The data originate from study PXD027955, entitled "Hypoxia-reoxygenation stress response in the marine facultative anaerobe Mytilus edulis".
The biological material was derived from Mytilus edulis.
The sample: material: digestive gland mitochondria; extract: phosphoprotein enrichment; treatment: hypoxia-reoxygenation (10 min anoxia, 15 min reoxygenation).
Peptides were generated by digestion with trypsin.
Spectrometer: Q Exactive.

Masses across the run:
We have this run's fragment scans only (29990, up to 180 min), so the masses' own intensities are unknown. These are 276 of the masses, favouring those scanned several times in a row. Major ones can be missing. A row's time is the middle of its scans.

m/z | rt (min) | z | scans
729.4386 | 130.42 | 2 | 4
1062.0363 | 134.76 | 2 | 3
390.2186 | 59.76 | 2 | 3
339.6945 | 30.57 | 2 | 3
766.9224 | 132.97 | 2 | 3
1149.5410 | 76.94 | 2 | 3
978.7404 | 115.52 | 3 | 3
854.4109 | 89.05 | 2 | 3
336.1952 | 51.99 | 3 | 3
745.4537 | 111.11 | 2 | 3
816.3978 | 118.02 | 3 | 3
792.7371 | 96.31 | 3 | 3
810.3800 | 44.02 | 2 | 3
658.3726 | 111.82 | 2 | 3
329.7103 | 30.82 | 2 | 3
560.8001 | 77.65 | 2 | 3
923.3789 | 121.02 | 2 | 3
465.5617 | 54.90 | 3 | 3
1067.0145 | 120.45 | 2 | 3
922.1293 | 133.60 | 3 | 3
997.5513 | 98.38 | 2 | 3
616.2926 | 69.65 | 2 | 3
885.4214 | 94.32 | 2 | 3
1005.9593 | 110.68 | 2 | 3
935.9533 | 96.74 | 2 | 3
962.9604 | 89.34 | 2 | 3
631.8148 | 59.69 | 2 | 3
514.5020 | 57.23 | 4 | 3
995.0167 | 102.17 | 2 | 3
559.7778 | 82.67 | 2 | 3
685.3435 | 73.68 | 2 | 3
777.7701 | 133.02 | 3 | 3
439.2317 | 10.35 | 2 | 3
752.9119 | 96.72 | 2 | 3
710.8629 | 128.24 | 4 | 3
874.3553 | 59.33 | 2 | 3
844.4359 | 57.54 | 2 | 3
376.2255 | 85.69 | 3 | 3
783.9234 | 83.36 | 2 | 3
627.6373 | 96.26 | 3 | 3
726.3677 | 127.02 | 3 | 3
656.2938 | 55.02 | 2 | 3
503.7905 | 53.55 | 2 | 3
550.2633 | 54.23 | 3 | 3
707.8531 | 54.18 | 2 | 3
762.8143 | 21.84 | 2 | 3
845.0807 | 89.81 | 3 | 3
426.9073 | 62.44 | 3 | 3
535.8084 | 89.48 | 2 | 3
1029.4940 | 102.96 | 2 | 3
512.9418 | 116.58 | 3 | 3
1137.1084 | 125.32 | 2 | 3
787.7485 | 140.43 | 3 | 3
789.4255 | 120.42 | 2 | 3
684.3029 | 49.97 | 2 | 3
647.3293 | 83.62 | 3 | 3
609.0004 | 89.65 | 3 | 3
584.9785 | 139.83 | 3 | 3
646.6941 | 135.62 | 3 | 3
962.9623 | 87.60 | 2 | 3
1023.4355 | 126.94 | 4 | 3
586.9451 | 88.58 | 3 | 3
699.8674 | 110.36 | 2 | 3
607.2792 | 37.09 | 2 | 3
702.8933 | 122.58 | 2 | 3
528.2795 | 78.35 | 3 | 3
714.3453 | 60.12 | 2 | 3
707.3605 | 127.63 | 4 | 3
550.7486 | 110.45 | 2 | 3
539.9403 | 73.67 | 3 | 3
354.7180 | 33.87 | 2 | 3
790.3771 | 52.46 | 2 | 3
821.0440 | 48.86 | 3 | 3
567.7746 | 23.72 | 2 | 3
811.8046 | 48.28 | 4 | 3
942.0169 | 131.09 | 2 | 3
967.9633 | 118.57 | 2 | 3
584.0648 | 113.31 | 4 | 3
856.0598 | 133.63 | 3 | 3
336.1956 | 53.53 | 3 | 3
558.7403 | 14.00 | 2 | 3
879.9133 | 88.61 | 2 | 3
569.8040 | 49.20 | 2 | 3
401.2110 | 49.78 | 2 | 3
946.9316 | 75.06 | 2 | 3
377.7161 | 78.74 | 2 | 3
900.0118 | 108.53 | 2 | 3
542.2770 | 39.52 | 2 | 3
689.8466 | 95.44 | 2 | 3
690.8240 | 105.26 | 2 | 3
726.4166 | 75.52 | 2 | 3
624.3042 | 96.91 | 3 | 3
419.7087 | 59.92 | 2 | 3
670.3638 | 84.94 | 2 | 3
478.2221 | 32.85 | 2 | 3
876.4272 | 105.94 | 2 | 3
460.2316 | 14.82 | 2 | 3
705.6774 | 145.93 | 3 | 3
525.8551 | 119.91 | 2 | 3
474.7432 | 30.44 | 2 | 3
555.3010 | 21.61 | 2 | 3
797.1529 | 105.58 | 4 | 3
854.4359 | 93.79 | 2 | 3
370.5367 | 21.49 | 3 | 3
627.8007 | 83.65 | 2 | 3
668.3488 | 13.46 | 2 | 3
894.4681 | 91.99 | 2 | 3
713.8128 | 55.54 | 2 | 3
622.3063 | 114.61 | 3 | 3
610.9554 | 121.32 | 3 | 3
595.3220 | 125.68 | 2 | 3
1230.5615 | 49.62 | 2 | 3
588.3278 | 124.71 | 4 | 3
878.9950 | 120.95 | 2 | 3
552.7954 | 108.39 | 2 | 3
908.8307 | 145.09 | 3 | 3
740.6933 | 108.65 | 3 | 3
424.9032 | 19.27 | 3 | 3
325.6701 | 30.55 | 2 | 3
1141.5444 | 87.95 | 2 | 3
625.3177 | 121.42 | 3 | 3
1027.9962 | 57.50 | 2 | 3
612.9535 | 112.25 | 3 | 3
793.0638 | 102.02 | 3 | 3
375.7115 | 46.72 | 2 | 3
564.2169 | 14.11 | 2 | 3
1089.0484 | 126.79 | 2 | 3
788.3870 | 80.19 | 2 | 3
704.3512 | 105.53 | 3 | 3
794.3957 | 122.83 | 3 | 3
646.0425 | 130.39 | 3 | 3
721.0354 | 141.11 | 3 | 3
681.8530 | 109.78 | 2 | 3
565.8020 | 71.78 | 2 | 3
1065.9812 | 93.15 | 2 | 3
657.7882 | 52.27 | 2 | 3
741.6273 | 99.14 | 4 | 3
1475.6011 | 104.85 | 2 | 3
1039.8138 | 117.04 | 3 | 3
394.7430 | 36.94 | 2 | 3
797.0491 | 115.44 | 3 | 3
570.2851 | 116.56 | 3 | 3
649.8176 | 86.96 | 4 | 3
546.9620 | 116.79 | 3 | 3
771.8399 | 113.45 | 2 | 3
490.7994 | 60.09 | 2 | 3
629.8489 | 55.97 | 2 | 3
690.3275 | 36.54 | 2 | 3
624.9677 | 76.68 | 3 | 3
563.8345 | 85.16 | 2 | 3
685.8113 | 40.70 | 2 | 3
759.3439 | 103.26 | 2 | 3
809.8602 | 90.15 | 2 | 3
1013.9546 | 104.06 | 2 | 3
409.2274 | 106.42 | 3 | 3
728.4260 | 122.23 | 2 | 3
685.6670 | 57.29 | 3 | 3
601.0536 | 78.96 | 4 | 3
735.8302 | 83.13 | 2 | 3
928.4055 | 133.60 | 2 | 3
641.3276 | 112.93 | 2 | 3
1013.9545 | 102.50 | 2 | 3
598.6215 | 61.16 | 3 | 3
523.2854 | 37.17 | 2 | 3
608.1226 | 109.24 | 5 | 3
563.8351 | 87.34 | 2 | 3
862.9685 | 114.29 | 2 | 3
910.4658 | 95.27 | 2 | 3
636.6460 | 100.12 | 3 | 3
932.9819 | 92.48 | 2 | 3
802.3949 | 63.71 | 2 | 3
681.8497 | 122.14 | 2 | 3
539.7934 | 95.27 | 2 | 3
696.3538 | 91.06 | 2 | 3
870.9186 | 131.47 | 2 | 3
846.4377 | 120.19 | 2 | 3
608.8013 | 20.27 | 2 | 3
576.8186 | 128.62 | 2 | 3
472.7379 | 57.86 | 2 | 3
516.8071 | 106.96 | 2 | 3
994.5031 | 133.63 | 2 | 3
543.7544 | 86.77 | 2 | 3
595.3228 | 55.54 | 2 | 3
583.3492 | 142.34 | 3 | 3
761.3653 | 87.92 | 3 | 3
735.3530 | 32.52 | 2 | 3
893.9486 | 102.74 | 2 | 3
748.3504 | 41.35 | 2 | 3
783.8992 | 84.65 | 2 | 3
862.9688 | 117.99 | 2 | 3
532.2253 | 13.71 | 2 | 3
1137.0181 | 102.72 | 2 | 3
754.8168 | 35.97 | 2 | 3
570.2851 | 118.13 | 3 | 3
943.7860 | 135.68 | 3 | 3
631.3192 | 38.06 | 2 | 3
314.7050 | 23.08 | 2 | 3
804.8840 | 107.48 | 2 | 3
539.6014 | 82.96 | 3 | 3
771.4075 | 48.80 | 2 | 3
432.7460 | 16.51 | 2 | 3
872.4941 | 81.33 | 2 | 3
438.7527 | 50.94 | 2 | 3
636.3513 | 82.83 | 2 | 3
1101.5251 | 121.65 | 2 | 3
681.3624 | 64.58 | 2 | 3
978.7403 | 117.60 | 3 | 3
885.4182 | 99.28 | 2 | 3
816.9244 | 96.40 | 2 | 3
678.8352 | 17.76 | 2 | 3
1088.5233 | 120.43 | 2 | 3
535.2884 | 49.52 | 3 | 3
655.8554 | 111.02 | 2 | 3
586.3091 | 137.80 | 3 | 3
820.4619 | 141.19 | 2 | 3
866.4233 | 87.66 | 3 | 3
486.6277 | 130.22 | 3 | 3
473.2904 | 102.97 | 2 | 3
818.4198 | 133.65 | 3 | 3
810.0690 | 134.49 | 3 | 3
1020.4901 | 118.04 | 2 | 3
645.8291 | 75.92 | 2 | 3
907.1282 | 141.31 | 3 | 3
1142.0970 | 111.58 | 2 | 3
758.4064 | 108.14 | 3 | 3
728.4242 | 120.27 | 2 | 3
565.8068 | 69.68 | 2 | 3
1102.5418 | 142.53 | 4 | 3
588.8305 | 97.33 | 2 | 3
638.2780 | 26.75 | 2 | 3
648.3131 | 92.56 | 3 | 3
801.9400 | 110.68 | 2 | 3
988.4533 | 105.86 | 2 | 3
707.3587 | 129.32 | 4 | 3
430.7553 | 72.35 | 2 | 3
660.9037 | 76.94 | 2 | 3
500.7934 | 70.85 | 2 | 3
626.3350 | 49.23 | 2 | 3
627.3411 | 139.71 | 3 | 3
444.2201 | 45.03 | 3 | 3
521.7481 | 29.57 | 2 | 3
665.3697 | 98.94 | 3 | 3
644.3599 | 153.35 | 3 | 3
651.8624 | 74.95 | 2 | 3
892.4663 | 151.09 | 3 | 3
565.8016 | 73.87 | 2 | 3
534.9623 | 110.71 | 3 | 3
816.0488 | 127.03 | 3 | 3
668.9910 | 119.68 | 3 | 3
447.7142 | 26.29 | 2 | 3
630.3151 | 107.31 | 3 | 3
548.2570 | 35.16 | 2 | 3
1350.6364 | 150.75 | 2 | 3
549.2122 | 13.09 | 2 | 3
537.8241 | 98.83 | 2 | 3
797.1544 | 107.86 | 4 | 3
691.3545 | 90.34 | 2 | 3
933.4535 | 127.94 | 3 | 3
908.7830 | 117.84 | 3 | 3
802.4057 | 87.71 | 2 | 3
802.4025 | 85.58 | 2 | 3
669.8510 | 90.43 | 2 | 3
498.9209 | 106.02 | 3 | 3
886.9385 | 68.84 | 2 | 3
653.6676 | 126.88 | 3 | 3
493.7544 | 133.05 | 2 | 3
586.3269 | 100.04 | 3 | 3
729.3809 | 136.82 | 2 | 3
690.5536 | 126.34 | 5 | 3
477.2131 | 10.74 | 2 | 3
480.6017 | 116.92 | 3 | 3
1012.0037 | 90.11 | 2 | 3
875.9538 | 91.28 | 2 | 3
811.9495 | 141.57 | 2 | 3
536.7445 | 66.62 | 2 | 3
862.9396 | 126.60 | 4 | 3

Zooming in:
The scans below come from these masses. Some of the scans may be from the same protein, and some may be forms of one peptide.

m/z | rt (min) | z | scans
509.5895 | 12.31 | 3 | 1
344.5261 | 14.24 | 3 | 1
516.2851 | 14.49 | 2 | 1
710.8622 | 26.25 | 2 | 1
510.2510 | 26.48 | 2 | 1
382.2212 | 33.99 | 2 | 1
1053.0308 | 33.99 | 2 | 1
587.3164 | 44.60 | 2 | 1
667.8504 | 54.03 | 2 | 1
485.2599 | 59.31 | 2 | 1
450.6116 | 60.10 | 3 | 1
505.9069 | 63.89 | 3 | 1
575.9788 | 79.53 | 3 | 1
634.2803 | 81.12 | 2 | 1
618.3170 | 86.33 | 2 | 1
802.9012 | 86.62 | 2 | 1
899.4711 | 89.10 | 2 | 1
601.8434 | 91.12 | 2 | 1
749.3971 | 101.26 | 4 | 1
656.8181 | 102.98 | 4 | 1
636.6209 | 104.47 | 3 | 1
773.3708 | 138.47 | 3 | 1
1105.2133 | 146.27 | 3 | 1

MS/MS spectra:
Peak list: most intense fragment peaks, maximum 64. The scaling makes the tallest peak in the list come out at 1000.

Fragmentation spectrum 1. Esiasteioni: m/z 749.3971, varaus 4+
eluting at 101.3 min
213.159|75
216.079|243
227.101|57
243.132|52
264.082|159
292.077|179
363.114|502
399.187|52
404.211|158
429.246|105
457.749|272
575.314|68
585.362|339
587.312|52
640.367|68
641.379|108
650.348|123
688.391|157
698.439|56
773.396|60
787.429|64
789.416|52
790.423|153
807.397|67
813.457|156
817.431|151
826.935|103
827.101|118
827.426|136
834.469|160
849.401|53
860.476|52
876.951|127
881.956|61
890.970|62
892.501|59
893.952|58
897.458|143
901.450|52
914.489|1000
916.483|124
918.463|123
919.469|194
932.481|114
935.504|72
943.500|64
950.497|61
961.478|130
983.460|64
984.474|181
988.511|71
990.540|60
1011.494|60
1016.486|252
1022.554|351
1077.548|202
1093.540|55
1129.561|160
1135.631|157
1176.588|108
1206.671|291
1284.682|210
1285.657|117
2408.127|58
Call: ISDTVKEQDIIVHTLSHYPELNNSIK selected as M+1
Confidence in the match: high
From: VPS26 (MEDL_38990, A0A8S3SWG4)
Fragment assignments: 399.187 = b(4)-H2O; 457.749 = y(8)(2+); 575.314 = y(5); 688.391 = y(6); 773.396 = b(7); 790.423 = b(14)(2+); 817.431 = y(7); 826.935 = y(14)(2+); 881.956 = b(16)-NH3(2+); 897.458 = y(8)-NH3; 901.450 = b(8); 914.489 = y(8); 950.497 = b(17)-NH3(2+); 1016.486 = b(9); 1077.548 = y(9); 1129.561 = b(10)

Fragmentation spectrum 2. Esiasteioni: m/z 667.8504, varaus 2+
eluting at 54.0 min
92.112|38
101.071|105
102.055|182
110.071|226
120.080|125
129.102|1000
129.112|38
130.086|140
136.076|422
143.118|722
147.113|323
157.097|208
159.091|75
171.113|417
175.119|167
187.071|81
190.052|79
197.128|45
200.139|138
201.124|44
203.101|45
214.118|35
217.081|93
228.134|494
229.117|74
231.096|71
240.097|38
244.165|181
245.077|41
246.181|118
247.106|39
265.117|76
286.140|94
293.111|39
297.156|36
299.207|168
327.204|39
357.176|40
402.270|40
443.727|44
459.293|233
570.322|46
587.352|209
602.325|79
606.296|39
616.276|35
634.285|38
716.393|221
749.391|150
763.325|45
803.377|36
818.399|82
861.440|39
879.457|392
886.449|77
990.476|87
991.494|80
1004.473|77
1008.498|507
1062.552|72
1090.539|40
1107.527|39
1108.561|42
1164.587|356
Call: AVGVEYEQGGVVK
Confidence in the match: very high
From: Choline dehydrogenase (MEDL_67507, A0A8S3VEU1)
Fragment assignments: 101.071 = immonium Q; 102.055 = immonium E; 129.102 = y(1)-H2O; 130.086 = y(1)-NH3; 136.076 = immonium Y; 143.118 = a(2); 147.113 = y(1); 157.097 = int VG; 171.113 = b(2); 200.139 = a(3); 201.124 = int VE-CO; 214.118 = int GGV; 228.134 = b(3); 229.117 = int VE; 246.181 = y(2); 265.117 = int EY-CO; 286.140 = int GVE; 293.111 = int EY; 299.207 = a(4); 327.204 = b(4); 402.270 = y(4); 459.293 = y(5); 570.322 = y(6)-NH3; 587.352 = y(6); 716.393 = y(7); 861.440 = y(8)-H2O; 879.457 = y(8); 1008.498 = y(9); 1090.539 = y(10)-NH3; 1164.587 = y(11)

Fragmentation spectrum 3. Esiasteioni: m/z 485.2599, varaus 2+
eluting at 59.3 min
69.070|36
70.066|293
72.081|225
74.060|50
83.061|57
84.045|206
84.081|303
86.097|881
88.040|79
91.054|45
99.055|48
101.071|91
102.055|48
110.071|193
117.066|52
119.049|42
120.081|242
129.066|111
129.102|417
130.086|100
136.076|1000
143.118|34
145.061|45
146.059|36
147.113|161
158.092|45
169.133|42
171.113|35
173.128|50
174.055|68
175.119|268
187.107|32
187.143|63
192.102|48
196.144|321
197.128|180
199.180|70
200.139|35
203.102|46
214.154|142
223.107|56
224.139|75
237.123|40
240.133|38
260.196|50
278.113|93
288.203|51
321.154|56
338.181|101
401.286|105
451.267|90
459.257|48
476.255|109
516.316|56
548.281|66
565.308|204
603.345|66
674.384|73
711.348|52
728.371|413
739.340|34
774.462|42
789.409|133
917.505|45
Call: QIYNLYR
Confidence in the match: low
Other possibilities: QLYNIYR [low]
From: PAS domain-containing protein (MEDL_53758, A0A8S3U6T1)
Fragment assignments for the leading candidate: 84.045 = immonium Q-NH3; 86.097 = immonium L/I; 101.071 = a(1); 136.076 = immonium Y; 158.092 = y(1)-NH3; 175.119 = y(1); 214.154 = a(2); 224.139 = b(2)-H2O; 278.113 = int YN; 321.154 = y(2)-NH3; 338.181 = y(2); 451.267 = y(3); 476.255 = precursor-H2O(2+); 548.281 = y(4)-NH3; 565.308 = y(4); 711.348 = y(5)-NH3; 728.371 = y(5)

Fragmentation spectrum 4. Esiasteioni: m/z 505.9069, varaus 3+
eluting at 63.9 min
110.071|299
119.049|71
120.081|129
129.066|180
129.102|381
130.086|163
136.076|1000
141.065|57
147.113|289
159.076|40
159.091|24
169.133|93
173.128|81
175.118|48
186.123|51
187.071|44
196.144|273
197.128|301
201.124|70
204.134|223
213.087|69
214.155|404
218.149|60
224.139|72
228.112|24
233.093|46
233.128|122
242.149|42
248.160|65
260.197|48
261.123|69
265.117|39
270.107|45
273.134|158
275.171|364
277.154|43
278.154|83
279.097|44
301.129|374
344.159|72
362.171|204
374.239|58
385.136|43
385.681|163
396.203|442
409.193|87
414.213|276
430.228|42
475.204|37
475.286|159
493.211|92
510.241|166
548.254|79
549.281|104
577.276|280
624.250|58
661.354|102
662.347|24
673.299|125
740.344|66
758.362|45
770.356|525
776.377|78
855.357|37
Call: HYLYYDGETVAGK
Confidence in the match: very high
From: VPS26 (MEDL_38990, A0A8S3SWG4)
Fragment assignments: 110.071 = immonium H; 129.066 = int AG; 129.102 = y(1)-H2O; 130.086 = y(1)-NH3; 136.076 = immonium Y; 147.113 = y(1); 159.076 = int GE-CO; 173.128 = int TV-CO; 186.123 = y(2)-H2O; 187.071 = int GE; 201.124 = int TV; 204.134 = y(2); 273.134 = a(2); 275.171 = y(3); 277.154 = int YL; 279.097 = int YD; 301.129 = b(2); 374.239 = y(4); 396.203 = b(3)-H2O; 414.213 = b(3); 475.286 = y(5); 549.281 = a(4); 577.276 = b(4); 661.354 = y(7); 740.344 = b(5); 758.362 = y(8)-H2O; 776.377 = y(8)

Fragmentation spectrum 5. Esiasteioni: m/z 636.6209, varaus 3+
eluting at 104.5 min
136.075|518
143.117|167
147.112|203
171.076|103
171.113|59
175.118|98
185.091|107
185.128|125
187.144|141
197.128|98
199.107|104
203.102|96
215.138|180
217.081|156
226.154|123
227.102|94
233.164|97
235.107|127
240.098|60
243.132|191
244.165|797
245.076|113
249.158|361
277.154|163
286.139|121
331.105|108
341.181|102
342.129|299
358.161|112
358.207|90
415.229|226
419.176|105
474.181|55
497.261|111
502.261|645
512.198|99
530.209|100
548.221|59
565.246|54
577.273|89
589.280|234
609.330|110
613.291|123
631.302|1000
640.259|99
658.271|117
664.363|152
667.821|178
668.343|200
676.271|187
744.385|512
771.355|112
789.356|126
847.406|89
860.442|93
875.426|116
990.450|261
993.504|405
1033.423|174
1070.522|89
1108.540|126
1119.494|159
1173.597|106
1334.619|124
Call: TTTDEQLEDMLESGNPK
Confidence in the match: very high
From: STX1A (MEDL_1266, A0A8S3PPB4)
Fragment assignments: 147.112 = y(1); 185.091 = b(2)-H2O; 203.102 = b(2); 215.138 = int LE-CO; 217.081 = int TD; 226.154 = y(2)-H2O; 243.132 = int LE; 244.165 = y(2); 245.076 = int DE; 286.139 = b(3)-H2O; 341.181 = y(3)-NH3; 358.161 = int LED; 358.207 = y(3); 415.229 = y(4); 419.176 = b(4); 474.181 = int TDEQ; 502.261 = y(5); 530.209 = b(5)-H2O; 548.221 = b(5); 613.291 = y(6)-H2O; 631.302 = y(6); 658.271 = b(6)-H2O; 676.271 = b(6); 744.385 = y(7); 771.355 = b(7)-H2O; 789.356 = b(7); 875.426 = y(8); 990.450 = y(9); 1033.423 = b(9); 1119.494 = y(10)

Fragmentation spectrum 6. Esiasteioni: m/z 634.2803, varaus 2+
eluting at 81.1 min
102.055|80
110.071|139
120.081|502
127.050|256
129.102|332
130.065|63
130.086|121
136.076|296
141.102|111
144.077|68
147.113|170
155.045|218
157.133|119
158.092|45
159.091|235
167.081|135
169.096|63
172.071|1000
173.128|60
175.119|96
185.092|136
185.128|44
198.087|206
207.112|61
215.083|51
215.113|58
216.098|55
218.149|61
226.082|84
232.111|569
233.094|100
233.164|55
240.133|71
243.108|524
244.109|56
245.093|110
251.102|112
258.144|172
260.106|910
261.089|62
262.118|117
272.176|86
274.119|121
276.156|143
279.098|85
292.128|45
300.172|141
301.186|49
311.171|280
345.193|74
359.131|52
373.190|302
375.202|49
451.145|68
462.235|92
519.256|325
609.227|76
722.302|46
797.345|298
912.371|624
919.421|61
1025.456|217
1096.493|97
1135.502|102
Call: GNALDYDGWEK
Confidence in the match: very high
From: Choline dehydrogenase (MEDL_67507, A0A8S3VEU1)
Fragment assignments: 102.055 = immonium E; 129.102 = y(1)-H2O; 130.086 = y(1)-NH3; 136.076 = immonium Y; 144.077 = a(2); 147.113 = y(1); 155.045 = b(2)-NH3; 157.133 = int AL-CO; 159.091 = immonium W; 172.071 = b(2); 185.128 = int AL; 215.113 = a(3); 226.082 = b(3)-NH3; 243.108 = b(3); 244.109 = int GW; 251.102 = int DY-CO; 258.144 = y(2)-H2O; 276.156 = y(2); 279.098 = int DY; 359.131 = int DGW; 451.145 = int DYDG; 462.235 = y(3); 519.256 = y(4); 797.345 = y(6); 912.371 = y(7); 1025.456 = y(8); 1096.493 = y(9)

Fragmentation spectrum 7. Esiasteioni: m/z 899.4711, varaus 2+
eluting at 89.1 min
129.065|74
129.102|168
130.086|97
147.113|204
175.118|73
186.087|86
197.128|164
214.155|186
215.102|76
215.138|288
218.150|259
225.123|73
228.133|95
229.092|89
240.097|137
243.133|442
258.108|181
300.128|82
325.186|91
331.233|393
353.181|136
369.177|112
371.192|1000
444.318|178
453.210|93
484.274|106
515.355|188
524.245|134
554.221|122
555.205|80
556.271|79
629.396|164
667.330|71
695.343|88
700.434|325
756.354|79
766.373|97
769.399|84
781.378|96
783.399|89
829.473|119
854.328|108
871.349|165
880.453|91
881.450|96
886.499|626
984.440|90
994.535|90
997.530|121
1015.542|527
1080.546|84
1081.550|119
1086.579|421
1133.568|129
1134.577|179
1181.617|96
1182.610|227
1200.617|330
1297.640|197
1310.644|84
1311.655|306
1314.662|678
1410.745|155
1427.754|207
Call: LEQINNAEGEANAILAK
Confidence in the match: very high
From: Uncharacterized protein C16G5.07c,Stomatin-like protein 2, mitochondrial (MEDL_5440, A0A8S3Q175)
Fragment assignments: 129.102 = y(1)-H2O; 130.086 = y(1)-NH3; 147.113 = y(1); 186.087 = int NA; 215.138 = a(2); 218.150 = y(2); 225.123 = b(2)-H2O; 228.133 = int IN; 229.092 = int NN; 240.097 = int EQ-H2O; 243.133 = b(2); 258.108 = int EQ; 300.128 = int NNA; 331.233 = y(3); 353.181 = b(3)-H2O; 371.192 = b(3); 444.318 = y(4); 484.274 = b(4); 515.355 = y(5); 629.396 = y(6); 700.434 = y(7); 766.373 = b(7)-NH3; 769.399 = y(15)-H2O(2+); 783.399 = b(7); 829.473 = y(8); 886.499 = y(9); 997.530 = y(10)-H2O; 1015.542 = y(10); 1086.579 = y(11); 1182.610 = y(12)-H2O; 1200.617 = y(12); 1297.640 = y(13)-NH3; 1314.662 = y(13); 1427.754 = y(14)

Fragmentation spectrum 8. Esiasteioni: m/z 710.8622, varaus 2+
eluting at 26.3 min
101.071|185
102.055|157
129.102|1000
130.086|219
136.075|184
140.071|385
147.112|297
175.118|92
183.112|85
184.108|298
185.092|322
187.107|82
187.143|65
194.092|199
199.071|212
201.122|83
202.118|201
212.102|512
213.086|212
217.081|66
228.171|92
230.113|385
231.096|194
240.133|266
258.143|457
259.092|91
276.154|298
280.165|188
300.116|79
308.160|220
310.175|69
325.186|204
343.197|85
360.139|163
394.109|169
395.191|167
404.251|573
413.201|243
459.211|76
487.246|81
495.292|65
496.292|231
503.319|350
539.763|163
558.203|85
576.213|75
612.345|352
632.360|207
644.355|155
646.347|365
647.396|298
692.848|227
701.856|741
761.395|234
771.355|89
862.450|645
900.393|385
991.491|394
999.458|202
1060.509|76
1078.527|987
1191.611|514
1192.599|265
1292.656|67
Call: QTLSETEEVKEK
Confidence in the match: very high
From: Uncharacterized protein C16G5.07c,Stomatin-like protein 2, mitochondrial (MEDL_5440, A0A8S3Q175)
Fragment assignments: 101.071 = a(1); 102.055 = immonium E; 129.102 = y(1)-H2O; 130.086 = y(1)-NH3; 147.112 = y(1); 183.112 = int LS-H2O; 199.071 = int SE-H2O; 201.122 = int LS; 202.118 = a(2); 212.102 = b(2)-H2O; 213.086 = b(2)-NH3; 217.081 = int SE; 228.171 = int VK; 230.113 = b(2); 231.096 = int ET; 258.143 = y(2)-H2O; 259.092 = int EE; 276.154 = y(2); 325.186 = b(3)-H2O; 343.197 = b(3); 360.139 = int ETE; 404.251 = y(3); 413.201 = b(4)-NH3; 459.211 = int TEEV; 487.246 = y(8)-H2O(2+); 503.319 = y(4); 539.763 = y(9)(2+); 632.360 = y(5); 701.856 = precursor-H2O(2+); 761.395 = y(6); 771.355 = b(7)-H2O; 862.450 = y(7); 900.393 = b(8)-H2O; 991.491 = y(8); 999.458 = b(9)-H2O; 1060.509 = y(9)-H2O; 1078.527 = y(9); 1191.611 = y(10); 1292.656 = y(11)

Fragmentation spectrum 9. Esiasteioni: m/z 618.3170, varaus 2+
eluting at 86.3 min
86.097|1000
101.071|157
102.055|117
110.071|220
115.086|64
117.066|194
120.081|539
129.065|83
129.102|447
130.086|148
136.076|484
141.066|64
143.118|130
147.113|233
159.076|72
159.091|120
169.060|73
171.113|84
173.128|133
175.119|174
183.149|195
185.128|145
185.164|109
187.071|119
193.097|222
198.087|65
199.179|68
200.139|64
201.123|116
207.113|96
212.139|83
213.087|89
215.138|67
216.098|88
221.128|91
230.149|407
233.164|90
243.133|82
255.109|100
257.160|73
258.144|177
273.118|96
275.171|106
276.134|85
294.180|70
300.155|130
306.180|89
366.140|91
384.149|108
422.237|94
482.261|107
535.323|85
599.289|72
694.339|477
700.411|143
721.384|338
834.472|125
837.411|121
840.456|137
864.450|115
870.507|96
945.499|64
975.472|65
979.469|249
Call: EGSQLGELFQK
Confidence in the match: very high
From: EXOC3 (MEDL_55763, A0A8S3UBG7)
Fragment assignments: 86.097 = immonium L/I; 101.071 = immonium Q; 102.055 = a(1); 120.081 = immonium F; 129.102 = y(1)-H2O; 130.086 = y(1)-NH3; 147.113 = y(1); 159.076 = a(2); 169.060 = b(2)-H2O; 187.071 = b(2); 255.109 = int GSQ-H2O; 257.160 = y(2)-H2O; 258.144 = y(2)-NH3; 273.118 = int GSQ; 275.171 = y(2); 300.155 = int LGE; 384.149 = b(4)-H2O; 422.237 = y(3); 535.323 = y(4); 721.384 = y(6); 834.472 = y(7); 945.499 = y(8)-NH3

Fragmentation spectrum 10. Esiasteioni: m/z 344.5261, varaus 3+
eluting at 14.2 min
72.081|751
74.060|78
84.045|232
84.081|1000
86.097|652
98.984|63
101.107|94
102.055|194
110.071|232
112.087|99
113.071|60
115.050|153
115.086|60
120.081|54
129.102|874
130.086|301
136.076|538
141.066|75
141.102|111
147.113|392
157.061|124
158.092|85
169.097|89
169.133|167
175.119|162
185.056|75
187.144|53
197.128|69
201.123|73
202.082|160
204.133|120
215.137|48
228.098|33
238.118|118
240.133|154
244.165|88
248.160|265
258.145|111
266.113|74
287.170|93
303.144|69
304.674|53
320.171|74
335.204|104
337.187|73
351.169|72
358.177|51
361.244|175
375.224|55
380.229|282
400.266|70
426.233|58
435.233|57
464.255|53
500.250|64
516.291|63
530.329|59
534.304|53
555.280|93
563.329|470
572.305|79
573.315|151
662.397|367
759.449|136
Call: SNAPVYRPK
Confidence in the match: very high
From: Choline dehydrogenase (MEDL_67507, A0A8S3VEU1)
Fragment assignments: 72.081 = immonium V; 74.060 = y(1)(2+); 84.081 = immonium K-NH3; 101.107 = immonium K; 112.087 = immonium R-NH3; 129.102 = y(1)-H2O; 130.086 = y(1)-NH3; 136.076 = immonium Y; 147.113 = y(1); 185.056 = b(2)-NH3; 202.082 = b(2); 244.165 = y(2); 380.229 = y(6)(2+); 400.266 = y(3); 464.255 = y(8)-NH3(2+); 516.291 = int PVYR; 563.329 = y(4); 662.397 = y(5); 759.449 = y(6)

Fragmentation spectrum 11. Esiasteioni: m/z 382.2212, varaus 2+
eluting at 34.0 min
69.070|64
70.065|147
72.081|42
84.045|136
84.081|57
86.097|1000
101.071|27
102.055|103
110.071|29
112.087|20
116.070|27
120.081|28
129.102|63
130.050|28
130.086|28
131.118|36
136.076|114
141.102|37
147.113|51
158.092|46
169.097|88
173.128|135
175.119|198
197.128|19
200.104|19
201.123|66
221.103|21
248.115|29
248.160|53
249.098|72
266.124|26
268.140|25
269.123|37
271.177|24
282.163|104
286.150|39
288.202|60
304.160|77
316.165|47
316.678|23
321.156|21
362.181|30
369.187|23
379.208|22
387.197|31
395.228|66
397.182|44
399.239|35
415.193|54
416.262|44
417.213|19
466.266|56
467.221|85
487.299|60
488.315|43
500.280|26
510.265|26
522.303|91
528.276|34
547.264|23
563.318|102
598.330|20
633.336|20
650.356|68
Call: ISPAFTK
Confidence in the match: high
From: KDM8 (MEDL_11189, A0A8S3QSZ6)
Fragment assignments: 70.065 = immonium P; 84.081 = immonium K-NH3; 86.097 = immonium L/I; 120.081 = immonium F; 129.102 = y(1)-H2O; 130.086 = y(1)-NH3; 141.102 = int PA-CO; 147.113 = y(1); 169.097 = int PA; 173.128 = a(2); 201.123 = b(2); 248.160 = y(2); 282.163 = y(5)(2+); 316.165 = int PAF; 395.228 = y(3); 417.213 = int PAFT; 466.266 = y(4); 563.318 = y(5)

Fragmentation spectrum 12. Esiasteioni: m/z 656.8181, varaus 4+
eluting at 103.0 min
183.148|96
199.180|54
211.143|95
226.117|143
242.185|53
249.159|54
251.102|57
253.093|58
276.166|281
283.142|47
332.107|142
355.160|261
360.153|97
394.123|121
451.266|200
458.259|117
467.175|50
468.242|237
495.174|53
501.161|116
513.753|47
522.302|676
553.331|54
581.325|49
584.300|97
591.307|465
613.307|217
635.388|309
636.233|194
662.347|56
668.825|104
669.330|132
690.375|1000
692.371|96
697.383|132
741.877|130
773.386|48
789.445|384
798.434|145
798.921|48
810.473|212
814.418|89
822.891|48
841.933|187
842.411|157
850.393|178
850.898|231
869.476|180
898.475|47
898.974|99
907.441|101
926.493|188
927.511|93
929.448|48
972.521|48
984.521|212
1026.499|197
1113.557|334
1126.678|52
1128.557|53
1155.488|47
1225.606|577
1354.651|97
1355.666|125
Call: WTDDYFISLKEPSDHVVSVETR selected as M+1
Confidence in the match: high
From: KDM8 (MEDL_11189, A0A8S3QSZ6)
Fragment assignments: 276.166 = y(2); 332.107 = int TDD; 394.123 = int DDY; 458.259 = int SLKE; 591.307 = y(5); 613.307 = y(11)(2+); 668.825 = y(12)-H2O(2+); 669.330 = y(12)-H2O(2+) M+1; 690.375 = y(6); 741.877 = y(13)(2+); 789.445 = y(7); 841.933 = y(15)(2+); 898.475 = y(16)(2+); 898.974 = y(16)(2+) M+1; 926.493 = y(8); 1128.557 = y(10); 1225.606 = y(11); 1354.651 = y(12)

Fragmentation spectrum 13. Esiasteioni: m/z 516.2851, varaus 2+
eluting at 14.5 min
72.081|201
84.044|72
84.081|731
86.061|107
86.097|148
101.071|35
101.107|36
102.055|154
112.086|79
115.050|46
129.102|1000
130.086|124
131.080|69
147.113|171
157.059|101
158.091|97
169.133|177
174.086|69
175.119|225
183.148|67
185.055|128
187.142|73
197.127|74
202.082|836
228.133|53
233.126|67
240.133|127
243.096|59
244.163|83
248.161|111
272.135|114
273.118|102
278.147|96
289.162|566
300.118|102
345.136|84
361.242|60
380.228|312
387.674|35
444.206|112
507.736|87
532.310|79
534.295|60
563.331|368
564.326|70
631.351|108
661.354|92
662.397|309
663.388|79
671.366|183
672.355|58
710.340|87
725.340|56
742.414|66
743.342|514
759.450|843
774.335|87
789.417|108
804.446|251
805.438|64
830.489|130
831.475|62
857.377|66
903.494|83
Same neutral mass as scan 10, at another charge and at about the same time. Shared peaks include that scan's b(2), y(1), y(2), y(4), y(5), y(6) and y(6)(2+).
Call: SNAPVYRPK
Confidence in the match: very high
From: Choline dehydrogenase (MEDL_67507, A0A8S3VEU1)
Fragment assignments: 72.081 = immonium V; 84.081 = immonium K-NH3; 101.107 = immonium K; 112.086 = immonium R-NH3; 129.102 = y(1)-H2O; 130.086 = y(1)-NH3; 147.113 = y(1); 174.086 = a(2); 185.055 = b(2)-NH3; 202.082 = b(2); 244.163 = y(2); 273.118 = b(3); 380.228 = y(6)(2+); 563.331 = y(4); 662.397 = y(5); 759.450 = y(6); 830.489 = y(7)

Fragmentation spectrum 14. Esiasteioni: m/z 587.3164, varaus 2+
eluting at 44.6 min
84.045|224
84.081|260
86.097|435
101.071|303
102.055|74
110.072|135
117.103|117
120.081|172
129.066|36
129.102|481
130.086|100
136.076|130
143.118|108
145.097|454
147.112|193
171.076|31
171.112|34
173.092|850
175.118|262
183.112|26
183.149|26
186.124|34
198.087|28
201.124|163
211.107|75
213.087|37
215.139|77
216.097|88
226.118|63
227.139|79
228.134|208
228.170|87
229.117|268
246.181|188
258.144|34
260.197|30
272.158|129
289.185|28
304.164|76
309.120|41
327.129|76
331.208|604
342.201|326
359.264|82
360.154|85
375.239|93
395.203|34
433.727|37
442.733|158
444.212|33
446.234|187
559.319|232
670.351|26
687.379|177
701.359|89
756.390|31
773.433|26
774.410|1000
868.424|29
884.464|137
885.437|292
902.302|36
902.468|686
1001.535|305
Call: TAVQSQLDGVR
Confidence in the match: very high
From: EXOC3 (MEDL_55763, A0A8S3UBG7)
Fragment assignments: 84.045 = immonium Q-NH3; 86.097 = immonium L/I; 101.071 = immonium Q; 143.118 = int AV-CO; 145.097 = a(2); 171.112 = int AV; 173.092 = b(2); 175.118 = y(1); 198.087 = int QS-H2O; 201.124 = int LD-CO; 216.097 = int QS; 228.134 = int VQ; 229.117 = int LD; 272.158 = b(3); 331.208 = y(3); 442.733 = y(8)-H2O(2+); 446.234 = y(4); 559.319 = y(5); 670.351 = y(6)-NH3; 687.379 = y(6); 774.410 = y(7); 884.464 = y(8)-H2O; 885.437 = y(8)-NH3; 902.468 = y(8); 1001.535 = y(9)

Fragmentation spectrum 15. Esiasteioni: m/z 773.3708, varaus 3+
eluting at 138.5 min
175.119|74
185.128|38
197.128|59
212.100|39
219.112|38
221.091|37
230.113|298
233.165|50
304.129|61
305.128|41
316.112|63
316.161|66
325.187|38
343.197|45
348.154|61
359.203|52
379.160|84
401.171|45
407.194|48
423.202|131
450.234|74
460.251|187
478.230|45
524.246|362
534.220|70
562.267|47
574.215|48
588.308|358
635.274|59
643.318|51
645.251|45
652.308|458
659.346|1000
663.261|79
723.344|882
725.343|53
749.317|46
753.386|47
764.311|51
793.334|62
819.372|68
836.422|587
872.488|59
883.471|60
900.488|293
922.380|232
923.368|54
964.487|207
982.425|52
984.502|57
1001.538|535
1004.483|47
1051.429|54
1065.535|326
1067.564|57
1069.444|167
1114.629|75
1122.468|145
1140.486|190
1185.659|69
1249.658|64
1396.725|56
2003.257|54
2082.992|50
Call: ASYGVEDAEFAITQLAQTTM[Oxidation]R
Confidence in the match: very high
From: Uncharacterized protein C16G5.07c,Stomatin-like protein 2, mitochondrial (MEDL_5440, A0A8S3Q175)
Fragment assignments: 175.119 = y(1); 185.128 = int AI; 219.112 = int FA; 221.091 = int YG; 230.113 = int TQ; 304.129 = b(3)-H2O; 305.128 = y(2)-NH3; 316.112 = int EDA; 325.187 = int ITQ-H2O; 343.197 = int ITQ; 348.154 = int AEF; 359.203 = y(3)-CH4SO; 379.160 = b(4); 407.194 = int SYGV; 423.202 = y(3); 450.234 = a(5); 460.251 = y(4)-CH4SO; 478.230 = b(5); 524.246 = y(4); 588.308 = y(5)-CH4SO; 635.274 = y(5)-NH3; 652.308 = y(5); 659.346 = y(6)-CH4SO; 723.344 = y(6); 793.334 = b(8); 836.422 = y(7); 900.488 = y(8)-CH4SO; 922.380 = b(9); 964.487 = y(8); 1001.538 = y(9)-CH4SO; 1051.429 = b(10)-H2O; 1065.535 = y(9); 1069.444 = b(10); 1122.468 = b(11)-H2O; 1140.486 = b(11); 1185.659 = y(11)-CH4SO; 1249.658 = y(11); 1396.725 = y(12)

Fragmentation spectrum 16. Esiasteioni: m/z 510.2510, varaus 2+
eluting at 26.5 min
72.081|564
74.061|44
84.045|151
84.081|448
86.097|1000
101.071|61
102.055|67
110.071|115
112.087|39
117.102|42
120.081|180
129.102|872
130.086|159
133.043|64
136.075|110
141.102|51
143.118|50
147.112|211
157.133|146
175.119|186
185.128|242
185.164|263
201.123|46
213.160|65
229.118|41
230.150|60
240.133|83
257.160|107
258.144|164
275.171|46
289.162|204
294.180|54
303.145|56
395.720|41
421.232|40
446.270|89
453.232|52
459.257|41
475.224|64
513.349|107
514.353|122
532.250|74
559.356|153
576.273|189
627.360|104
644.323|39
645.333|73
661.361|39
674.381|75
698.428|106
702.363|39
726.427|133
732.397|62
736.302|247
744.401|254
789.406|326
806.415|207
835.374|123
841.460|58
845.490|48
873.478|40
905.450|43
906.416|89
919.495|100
Call: IAVC[Carbamidomethyl]TADNR
Confidence in the match: very high
From: Choline dehydrogenase (MEDL_67507, A0A8S3VEU1)
Fragment assignments: 72.081 = immonium V; 74.061 = immonium T; 86.097 = immonium L/I; 112.087 = immonium R-NH3; 133.043 = immonium C(cam); 157.133 = a(2); 175.119 = y(1); 185.128 = b(2); 289.162 = y(2); 475.224 = y(4); 576.273 = y(5); 736.302 = y(6); 835.374 = y(7); 906.416 = y(8)

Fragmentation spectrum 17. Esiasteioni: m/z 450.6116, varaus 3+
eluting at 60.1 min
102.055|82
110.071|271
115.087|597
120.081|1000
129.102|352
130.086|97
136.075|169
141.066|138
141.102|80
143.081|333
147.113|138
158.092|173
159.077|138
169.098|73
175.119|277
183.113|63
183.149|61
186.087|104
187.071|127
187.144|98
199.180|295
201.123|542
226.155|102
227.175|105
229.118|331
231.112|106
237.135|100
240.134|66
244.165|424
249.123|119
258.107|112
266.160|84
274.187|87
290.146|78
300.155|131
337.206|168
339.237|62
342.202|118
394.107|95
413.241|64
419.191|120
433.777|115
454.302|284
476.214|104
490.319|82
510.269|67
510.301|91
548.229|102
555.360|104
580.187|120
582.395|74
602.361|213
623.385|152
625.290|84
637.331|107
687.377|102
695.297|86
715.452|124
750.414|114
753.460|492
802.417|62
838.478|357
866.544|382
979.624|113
Call: AADIILGNKPLPK
Confidence in the match: very high
From: Choline dehydrogenase (MEDL_67507, A0A8S3VEU1)
Fragment assignments: 115.087 = a(2); 129.102 = y(1)-H2O; 130.086 = y(1)-NH3; 143.081 = b(2); 147.113 = y(1); 226.155 = y(2)-H2O; 244.165 = y(2); 258.107 = b(3); 300.155 = int ADI; 339.237 = y(3)-H2O; 342.202 = int DII; 413.241 = int ADII; 433.777 = y(8)(2+); 454.302 = y(4); 490.319 = y(9)(2+); 582.395 = y(5); 602.361 = b(12)(2+); 750.414 = b(8)-H2O; 753.460 = y(7); 866.544 = y(8); 979.624 = y(9)

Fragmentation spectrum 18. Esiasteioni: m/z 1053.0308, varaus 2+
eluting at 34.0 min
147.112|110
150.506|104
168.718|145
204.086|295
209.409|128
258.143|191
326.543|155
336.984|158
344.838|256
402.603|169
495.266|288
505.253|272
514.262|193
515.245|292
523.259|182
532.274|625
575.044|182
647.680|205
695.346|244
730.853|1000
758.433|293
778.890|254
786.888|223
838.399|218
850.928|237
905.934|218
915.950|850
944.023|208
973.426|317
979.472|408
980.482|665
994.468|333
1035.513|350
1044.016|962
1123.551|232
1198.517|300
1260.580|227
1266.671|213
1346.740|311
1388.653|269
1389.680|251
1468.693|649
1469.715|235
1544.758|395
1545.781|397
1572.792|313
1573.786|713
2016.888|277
Call: GLQSHISDREHQAIQEQK selected as M+1
Confidence in the match: high
From: VPS26 (MEDL_38990, A0A8S3SWG4)
Fragment assignments: 147.112 = y(1); 258.143 = y(2)-NH3; 495.266 = a(5); 505.253 = b(5)-H2O; 514.262 = y(4)-H2O; 515.245 = y(4)-NH3; 523.259 = b(5); 532.274 = y(4); 786.888 = b(14)(2+); 838.399 = b(8); 850.928 = b(15)(2+); 979.472 = b(17)(2+); 1044.016 = precursor-NH3(2+); 1123.551 = b(10); 1260.580 = b(11); 1266.671 = y(10); 1388.653 = b(12); 1468.693 = y(12); 1572.792 = b(14); 1573.786 = b(14) M+1

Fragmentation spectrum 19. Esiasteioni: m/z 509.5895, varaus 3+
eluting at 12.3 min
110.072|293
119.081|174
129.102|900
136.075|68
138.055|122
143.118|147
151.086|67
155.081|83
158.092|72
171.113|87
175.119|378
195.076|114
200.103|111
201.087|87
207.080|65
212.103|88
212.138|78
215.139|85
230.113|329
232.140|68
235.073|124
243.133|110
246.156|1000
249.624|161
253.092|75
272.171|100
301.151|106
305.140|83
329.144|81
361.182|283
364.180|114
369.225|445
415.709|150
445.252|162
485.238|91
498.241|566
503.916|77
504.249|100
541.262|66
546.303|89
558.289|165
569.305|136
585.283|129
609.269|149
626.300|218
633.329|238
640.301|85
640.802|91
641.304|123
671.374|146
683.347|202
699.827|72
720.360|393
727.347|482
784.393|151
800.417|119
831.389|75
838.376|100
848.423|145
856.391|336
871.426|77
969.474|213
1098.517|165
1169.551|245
Call: KTQAELETQHDAR
Confidence in the match: very high
From: CASP3 (MEDL_28754, A0A8S3RZA9)
Fragment assignments: 110.072 = immonium H; 158.092 = y(1)-NH3; 175.119 = y(1); 200.103 = int QA; 201.087 = int AE; 212.103 = int TQ-H2O; 212.138 = b(2)-H2O; 215.139 = int EL-CO; 230.113 = int TQ; 243.133 = int EL; 246.156 = y(2); 249.624 = y(4)(2+); 253.092 = int HD; 301.151 = int TQA; 305.140 = y(5)-NH3(2+); 329.144 = int QAE; 361.182 = y(3); 364.180 = y(6)(2+); 485.238 = y(8)(2+); 498.241 = y(4); 503.916 = precursor-NH3(3+); 504.249 = precursor-NH3(3+) M+1; 541.262 = b(5)-NH3; 558.289 = b(5); 585.283 = y(10)(2+); 609.269 = y(5)-NH3; 626.300 = y(5); 640.301 = y(11)-H2O(2+); 640.802 = y(11)-NH3(2+); 641.304 = b(11)(2+); 671.374 = b(6); 699.827 = y(12)(2+); 727.347 = y(6); 800.417 = b(7); 838.376 = y(7)-H2O; 856.391 = y(7); 969.474 = y(8); 1098.517 = y(9); 1169.551 = y(10)

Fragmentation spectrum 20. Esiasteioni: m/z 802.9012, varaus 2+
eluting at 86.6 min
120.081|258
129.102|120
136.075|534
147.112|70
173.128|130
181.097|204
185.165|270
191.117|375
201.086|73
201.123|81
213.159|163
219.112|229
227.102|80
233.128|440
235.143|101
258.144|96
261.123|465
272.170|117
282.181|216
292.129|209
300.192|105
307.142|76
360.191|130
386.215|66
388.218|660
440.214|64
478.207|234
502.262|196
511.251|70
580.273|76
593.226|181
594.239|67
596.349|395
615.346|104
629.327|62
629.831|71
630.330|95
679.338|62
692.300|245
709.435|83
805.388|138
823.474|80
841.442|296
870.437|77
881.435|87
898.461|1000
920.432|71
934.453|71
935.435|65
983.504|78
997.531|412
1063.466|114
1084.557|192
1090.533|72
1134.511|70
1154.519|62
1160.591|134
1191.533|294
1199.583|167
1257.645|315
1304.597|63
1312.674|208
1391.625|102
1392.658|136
Call: AFQ[Deamidated]PYVGPELNPGSK
Confidence in the match: high
Other possibilities: AFQPYVGPELNPGSK selected as M+1 [very low]
From: Choline dehydrogenase (MEDL_67507, A0A8S3VEU1)
Fragment assignments for the leading candidate: 120.081 = immonium F; 129.102 = y(1)-H2O; 136.075 = immonium Y; 147.112 = y(1); 191.117 = a(2); 219.112 = b(2); 227.102 = int Q[Deamidated]P; 233.128 = int PY-CO; 261.123 = int PY; 360.191 = int PYV; 388.218 = y(4); 502.262 = y(5); 615.346 = y(6); 629.327 = y(12)(2+); 629.831 = y(12)(2+) M+1; 630.330 = y(12)(2+) M+2; 841.442 = y(8); 881.435 = y(9)-NH3; 898.461 = y(9); 997.531 = y(10); 1160.591 = y(11); 1257.645 = y(12)

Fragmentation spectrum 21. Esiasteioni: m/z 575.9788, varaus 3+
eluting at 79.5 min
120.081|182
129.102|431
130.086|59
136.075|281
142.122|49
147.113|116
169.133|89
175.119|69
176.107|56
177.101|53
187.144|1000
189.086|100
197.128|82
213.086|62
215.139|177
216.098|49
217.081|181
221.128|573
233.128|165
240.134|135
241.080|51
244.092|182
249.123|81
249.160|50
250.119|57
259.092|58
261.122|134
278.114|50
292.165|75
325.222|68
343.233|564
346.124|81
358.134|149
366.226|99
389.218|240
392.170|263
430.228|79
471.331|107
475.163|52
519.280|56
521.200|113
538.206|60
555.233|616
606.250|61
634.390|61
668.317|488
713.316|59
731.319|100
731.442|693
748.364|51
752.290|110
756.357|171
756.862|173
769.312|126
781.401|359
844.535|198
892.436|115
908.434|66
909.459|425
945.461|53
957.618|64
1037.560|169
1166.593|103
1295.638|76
Call: TFNENYIIPYKPVK
Confidence in the match: very high
From: KDM8 (MEDL_11189, A0A8S3QSZ6)
Fragment assignments: 120.081 = immonium F; 129.102 = y(1)-H2O; 130.086 = y(1)-NH3; 136.075 = immonium Y; 147.113 = y(1); 221.128 = a(2); 249.123 = b(2); 325.222 = y(3)-H2O; 343.233 = y(3); 358.134 = int NEN; 366.226 = y(6)(2+); 389.218 = int PYK; 471.331 = y(4); 521.200 = int NENY; 606.250 = b(5); 634.390 = y(5); 731.442 = y(6); 752.290 = b(6)-NH3; 769.312 = b(6); 781.401 = b(13)-H2O(2+); 844.535 = y(7); 957.618 = y(8)

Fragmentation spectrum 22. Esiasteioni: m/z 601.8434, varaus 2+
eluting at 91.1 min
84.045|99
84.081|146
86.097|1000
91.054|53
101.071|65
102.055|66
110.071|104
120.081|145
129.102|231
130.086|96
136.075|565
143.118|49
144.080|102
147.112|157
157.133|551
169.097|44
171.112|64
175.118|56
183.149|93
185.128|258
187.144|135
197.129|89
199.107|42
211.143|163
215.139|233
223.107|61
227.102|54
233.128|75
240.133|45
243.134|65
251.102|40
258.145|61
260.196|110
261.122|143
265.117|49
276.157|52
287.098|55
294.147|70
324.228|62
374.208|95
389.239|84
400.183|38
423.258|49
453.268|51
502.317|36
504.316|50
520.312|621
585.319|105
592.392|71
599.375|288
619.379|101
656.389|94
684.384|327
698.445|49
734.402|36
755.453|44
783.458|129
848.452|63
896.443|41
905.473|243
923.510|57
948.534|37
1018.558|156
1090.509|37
Call: AILGNDVPYLK
Confidence in the match: very high
From: KDM8 (MEDL_11189, A0A8S3QSZ6)
Fragment assignments: 84.081 = immonium K-NH3; 86.097 = immonium L/I; 129.102 = y(1)-H2O; 130.086 = y(1)-NH3; 136.075 = immonium Y; 143.118 = int LG-CO; 147.112 = y(1); 157.133 = a(2); 171.112 = int LG; 185.128 = b(2); 197.129 = int VP; 233.128 = int PY-CO; 260.196 = y(2); 261.122 = int PY; 287.098 = int GND; 374.208 = int PYL; 400.183 = int LGND; 423.258 = y(3); 520.312 = y(4); 619.379 = y(5); 734.402 = y(6); 848.452 = y(7); 905.473 = y(8); 1018.558 = y(9)

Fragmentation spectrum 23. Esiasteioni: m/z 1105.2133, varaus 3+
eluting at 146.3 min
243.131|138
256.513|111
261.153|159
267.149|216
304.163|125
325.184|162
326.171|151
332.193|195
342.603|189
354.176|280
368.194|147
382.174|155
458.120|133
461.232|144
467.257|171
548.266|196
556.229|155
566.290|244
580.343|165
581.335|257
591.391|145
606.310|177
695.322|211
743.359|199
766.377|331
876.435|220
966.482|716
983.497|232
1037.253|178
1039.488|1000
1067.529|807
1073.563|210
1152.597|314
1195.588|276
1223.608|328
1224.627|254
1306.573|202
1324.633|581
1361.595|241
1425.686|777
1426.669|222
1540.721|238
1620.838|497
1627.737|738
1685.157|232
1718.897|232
Call: GNTVLLPANTGDVSSM[Oxidation]VSQAMAIYTNLSEANK selected as M+1
Confidence in the match: moderate
Other possibilities: GNTVLLPANTGDVSSMVSQAM[Oxidation]AIYTNLSEANK selected as M+1 [very low]
From: Uncharacterized protein C16G5.07c,Stomatin-like protein 2, mitochondrial (MEDL_5440, A0A8S3Q175)
Fragment assignments for the leading candidate: 261.153 = y(2); 332.193 = y(3); 354.176 = b(4)-H2O; 461.232 = y(4); 467.257 = b(5)-H2O; 548.266 = y(5); 556.229 = int PANTGD; 580.343 = b(6)-H2O; 581.335 = b(6)-NH3; 876.435 = y(8); 1039.488 = y(9); 1152.597 = y(10); 1223.608 = y(11); 1425.686 = y(13)

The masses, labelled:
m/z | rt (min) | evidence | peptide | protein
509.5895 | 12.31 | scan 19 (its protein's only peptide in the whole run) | KTQAELETQHDAR | CASP3 (A0A8S3RZA9) (rests on one peptide)
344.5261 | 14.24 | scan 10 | SNAPVYRPK | Choline dehydrogenase (A0A8S3VEU1)
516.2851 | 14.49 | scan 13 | SNAPVYRPK | Choline dehydrogenase (A0A8S3VEU1)
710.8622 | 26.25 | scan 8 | QTLSETEEVKEK | Uncharacterized protein C16G5.07c,Stomatin-like protein 2, mitochondrial (A0A8S3Q175)
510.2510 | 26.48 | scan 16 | IAVC[Carbamidomethyl]TADNR | Choline dehydrogenase (A0A8S3VEU1)
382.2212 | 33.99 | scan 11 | ISPAFTK | KDM8 (A0A8S3QSZ6)
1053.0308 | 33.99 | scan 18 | GLQSHISDREHQAIQEQK selected as M+1 | VPS26 (A0A8S3SWG4)
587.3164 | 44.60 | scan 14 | TAVQSQLDGVR | EXOC3 (A0A8S3UBG7)
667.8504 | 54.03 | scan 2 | AVGVEYEQGGVVK | Choline dehydrogenase (A0A8S3VEU1)
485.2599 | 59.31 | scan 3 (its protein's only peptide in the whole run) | QIYNLYR (I or L uncertain) | PAS domain-containing protein (A0A8S3U6T1) (rests on one peptide)
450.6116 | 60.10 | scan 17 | AADIILGNKPLPK | Choline dehydrogenase (A0A8S3VEU1)
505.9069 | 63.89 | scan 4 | HYLYYDGETVAGK | VPS26 (A0A8S3SWG4)
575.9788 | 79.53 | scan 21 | TFNENYIIPYKPVK | KDM8 (A0A8S3QSZ6)
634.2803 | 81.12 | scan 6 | GNALDYDGWEK | Choline dehydrogenase (A0A8S3VEU1)
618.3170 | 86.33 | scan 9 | EGSQLGELFQK | EXOC3 (A0A8S3UBG7)
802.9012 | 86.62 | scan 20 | AFQ[Deamidated]PYVGPELNPGSK | Choline dehydrogenase (A0A8S3VEU1)
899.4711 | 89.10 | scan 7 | LEQINNAEGEANAILAK | Uncharacterized protein C16G5.07c,Stomatin-like protein 2, mitochondrial (A0A8S3Q175)
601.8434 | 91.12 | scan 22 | AILGNDVPYLK | KDM8 (A0A8S3QSZ6)
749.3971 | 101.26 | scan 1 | ISDTVKEQDIIVHTLSHYPELNNSIK selected as M+1 | VPS26 (A0A8S3SWG4)
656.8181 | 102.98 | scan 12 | WTDDYFISLKEPSDHVVSVETR selected as M+1 | KDM8 (A0A8S3QSZ6)
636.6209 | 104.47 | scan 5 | TTTDEQLEDMLESGNPK | STX1A (A0A8S3PPB4)
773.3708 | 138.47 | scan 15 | ASYGVEDAEFAITQLAQTTM[Oxidation]R | Uncharacterized protein C16G5.07c,Stomatin-like protein 2, mitochondrial (A0A8S3Q175)
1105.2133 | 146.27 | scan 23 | GNTVLLPANTGDVSSM[Oxidation]VSQAMAIYTNLSEANK selected as M+1 (site uncertain) | Uncharacterized protein C16G5.07c,Stomatin-like protein 2, mitochondrial (A0A8S3Q175)

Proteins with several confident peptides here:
- Scans 1, 4 and 18: 3 peptides of VPS26 (MEDL_38990, A0A8S3SWG4). These scans cover residues 44-56, 145-170 and 320-337 of its 373 residues.
- Scans 2, 6, 10, 13, 16, 17 and 20: 6 peptides of Choline dehydrogenase (MEDL_67507, A0A8S3VEU1). These scans cover residues 192-200, 614-624, 744-756, 951-965 and 1041-1062 of its 1068 residues.
- Scans 7, 8, 15 and 23: 4 peptides of Uncharacterized protein C16G5.07c,Stomatin-like protein 2, mitochondrial (MEDL_5440, A0A8S3Q175). These scans cover residues 85-105, 204-220, 263-294 and 297-308 of its 342 residues.
- Scans 9 and 14: 2 peptides of EXOC3 (MEDL_55763, A0A8S3UBG7). These scans cover residues 57-67 and 644-654 of its 745 residues.
- Scans 11, 12, 21 and 22: 4 peptides of KDM8 (MEDL_11189, A0A8S3QSZ6). These scans cover residues 272-285, 292-320 and 549-559 of its 629 residues.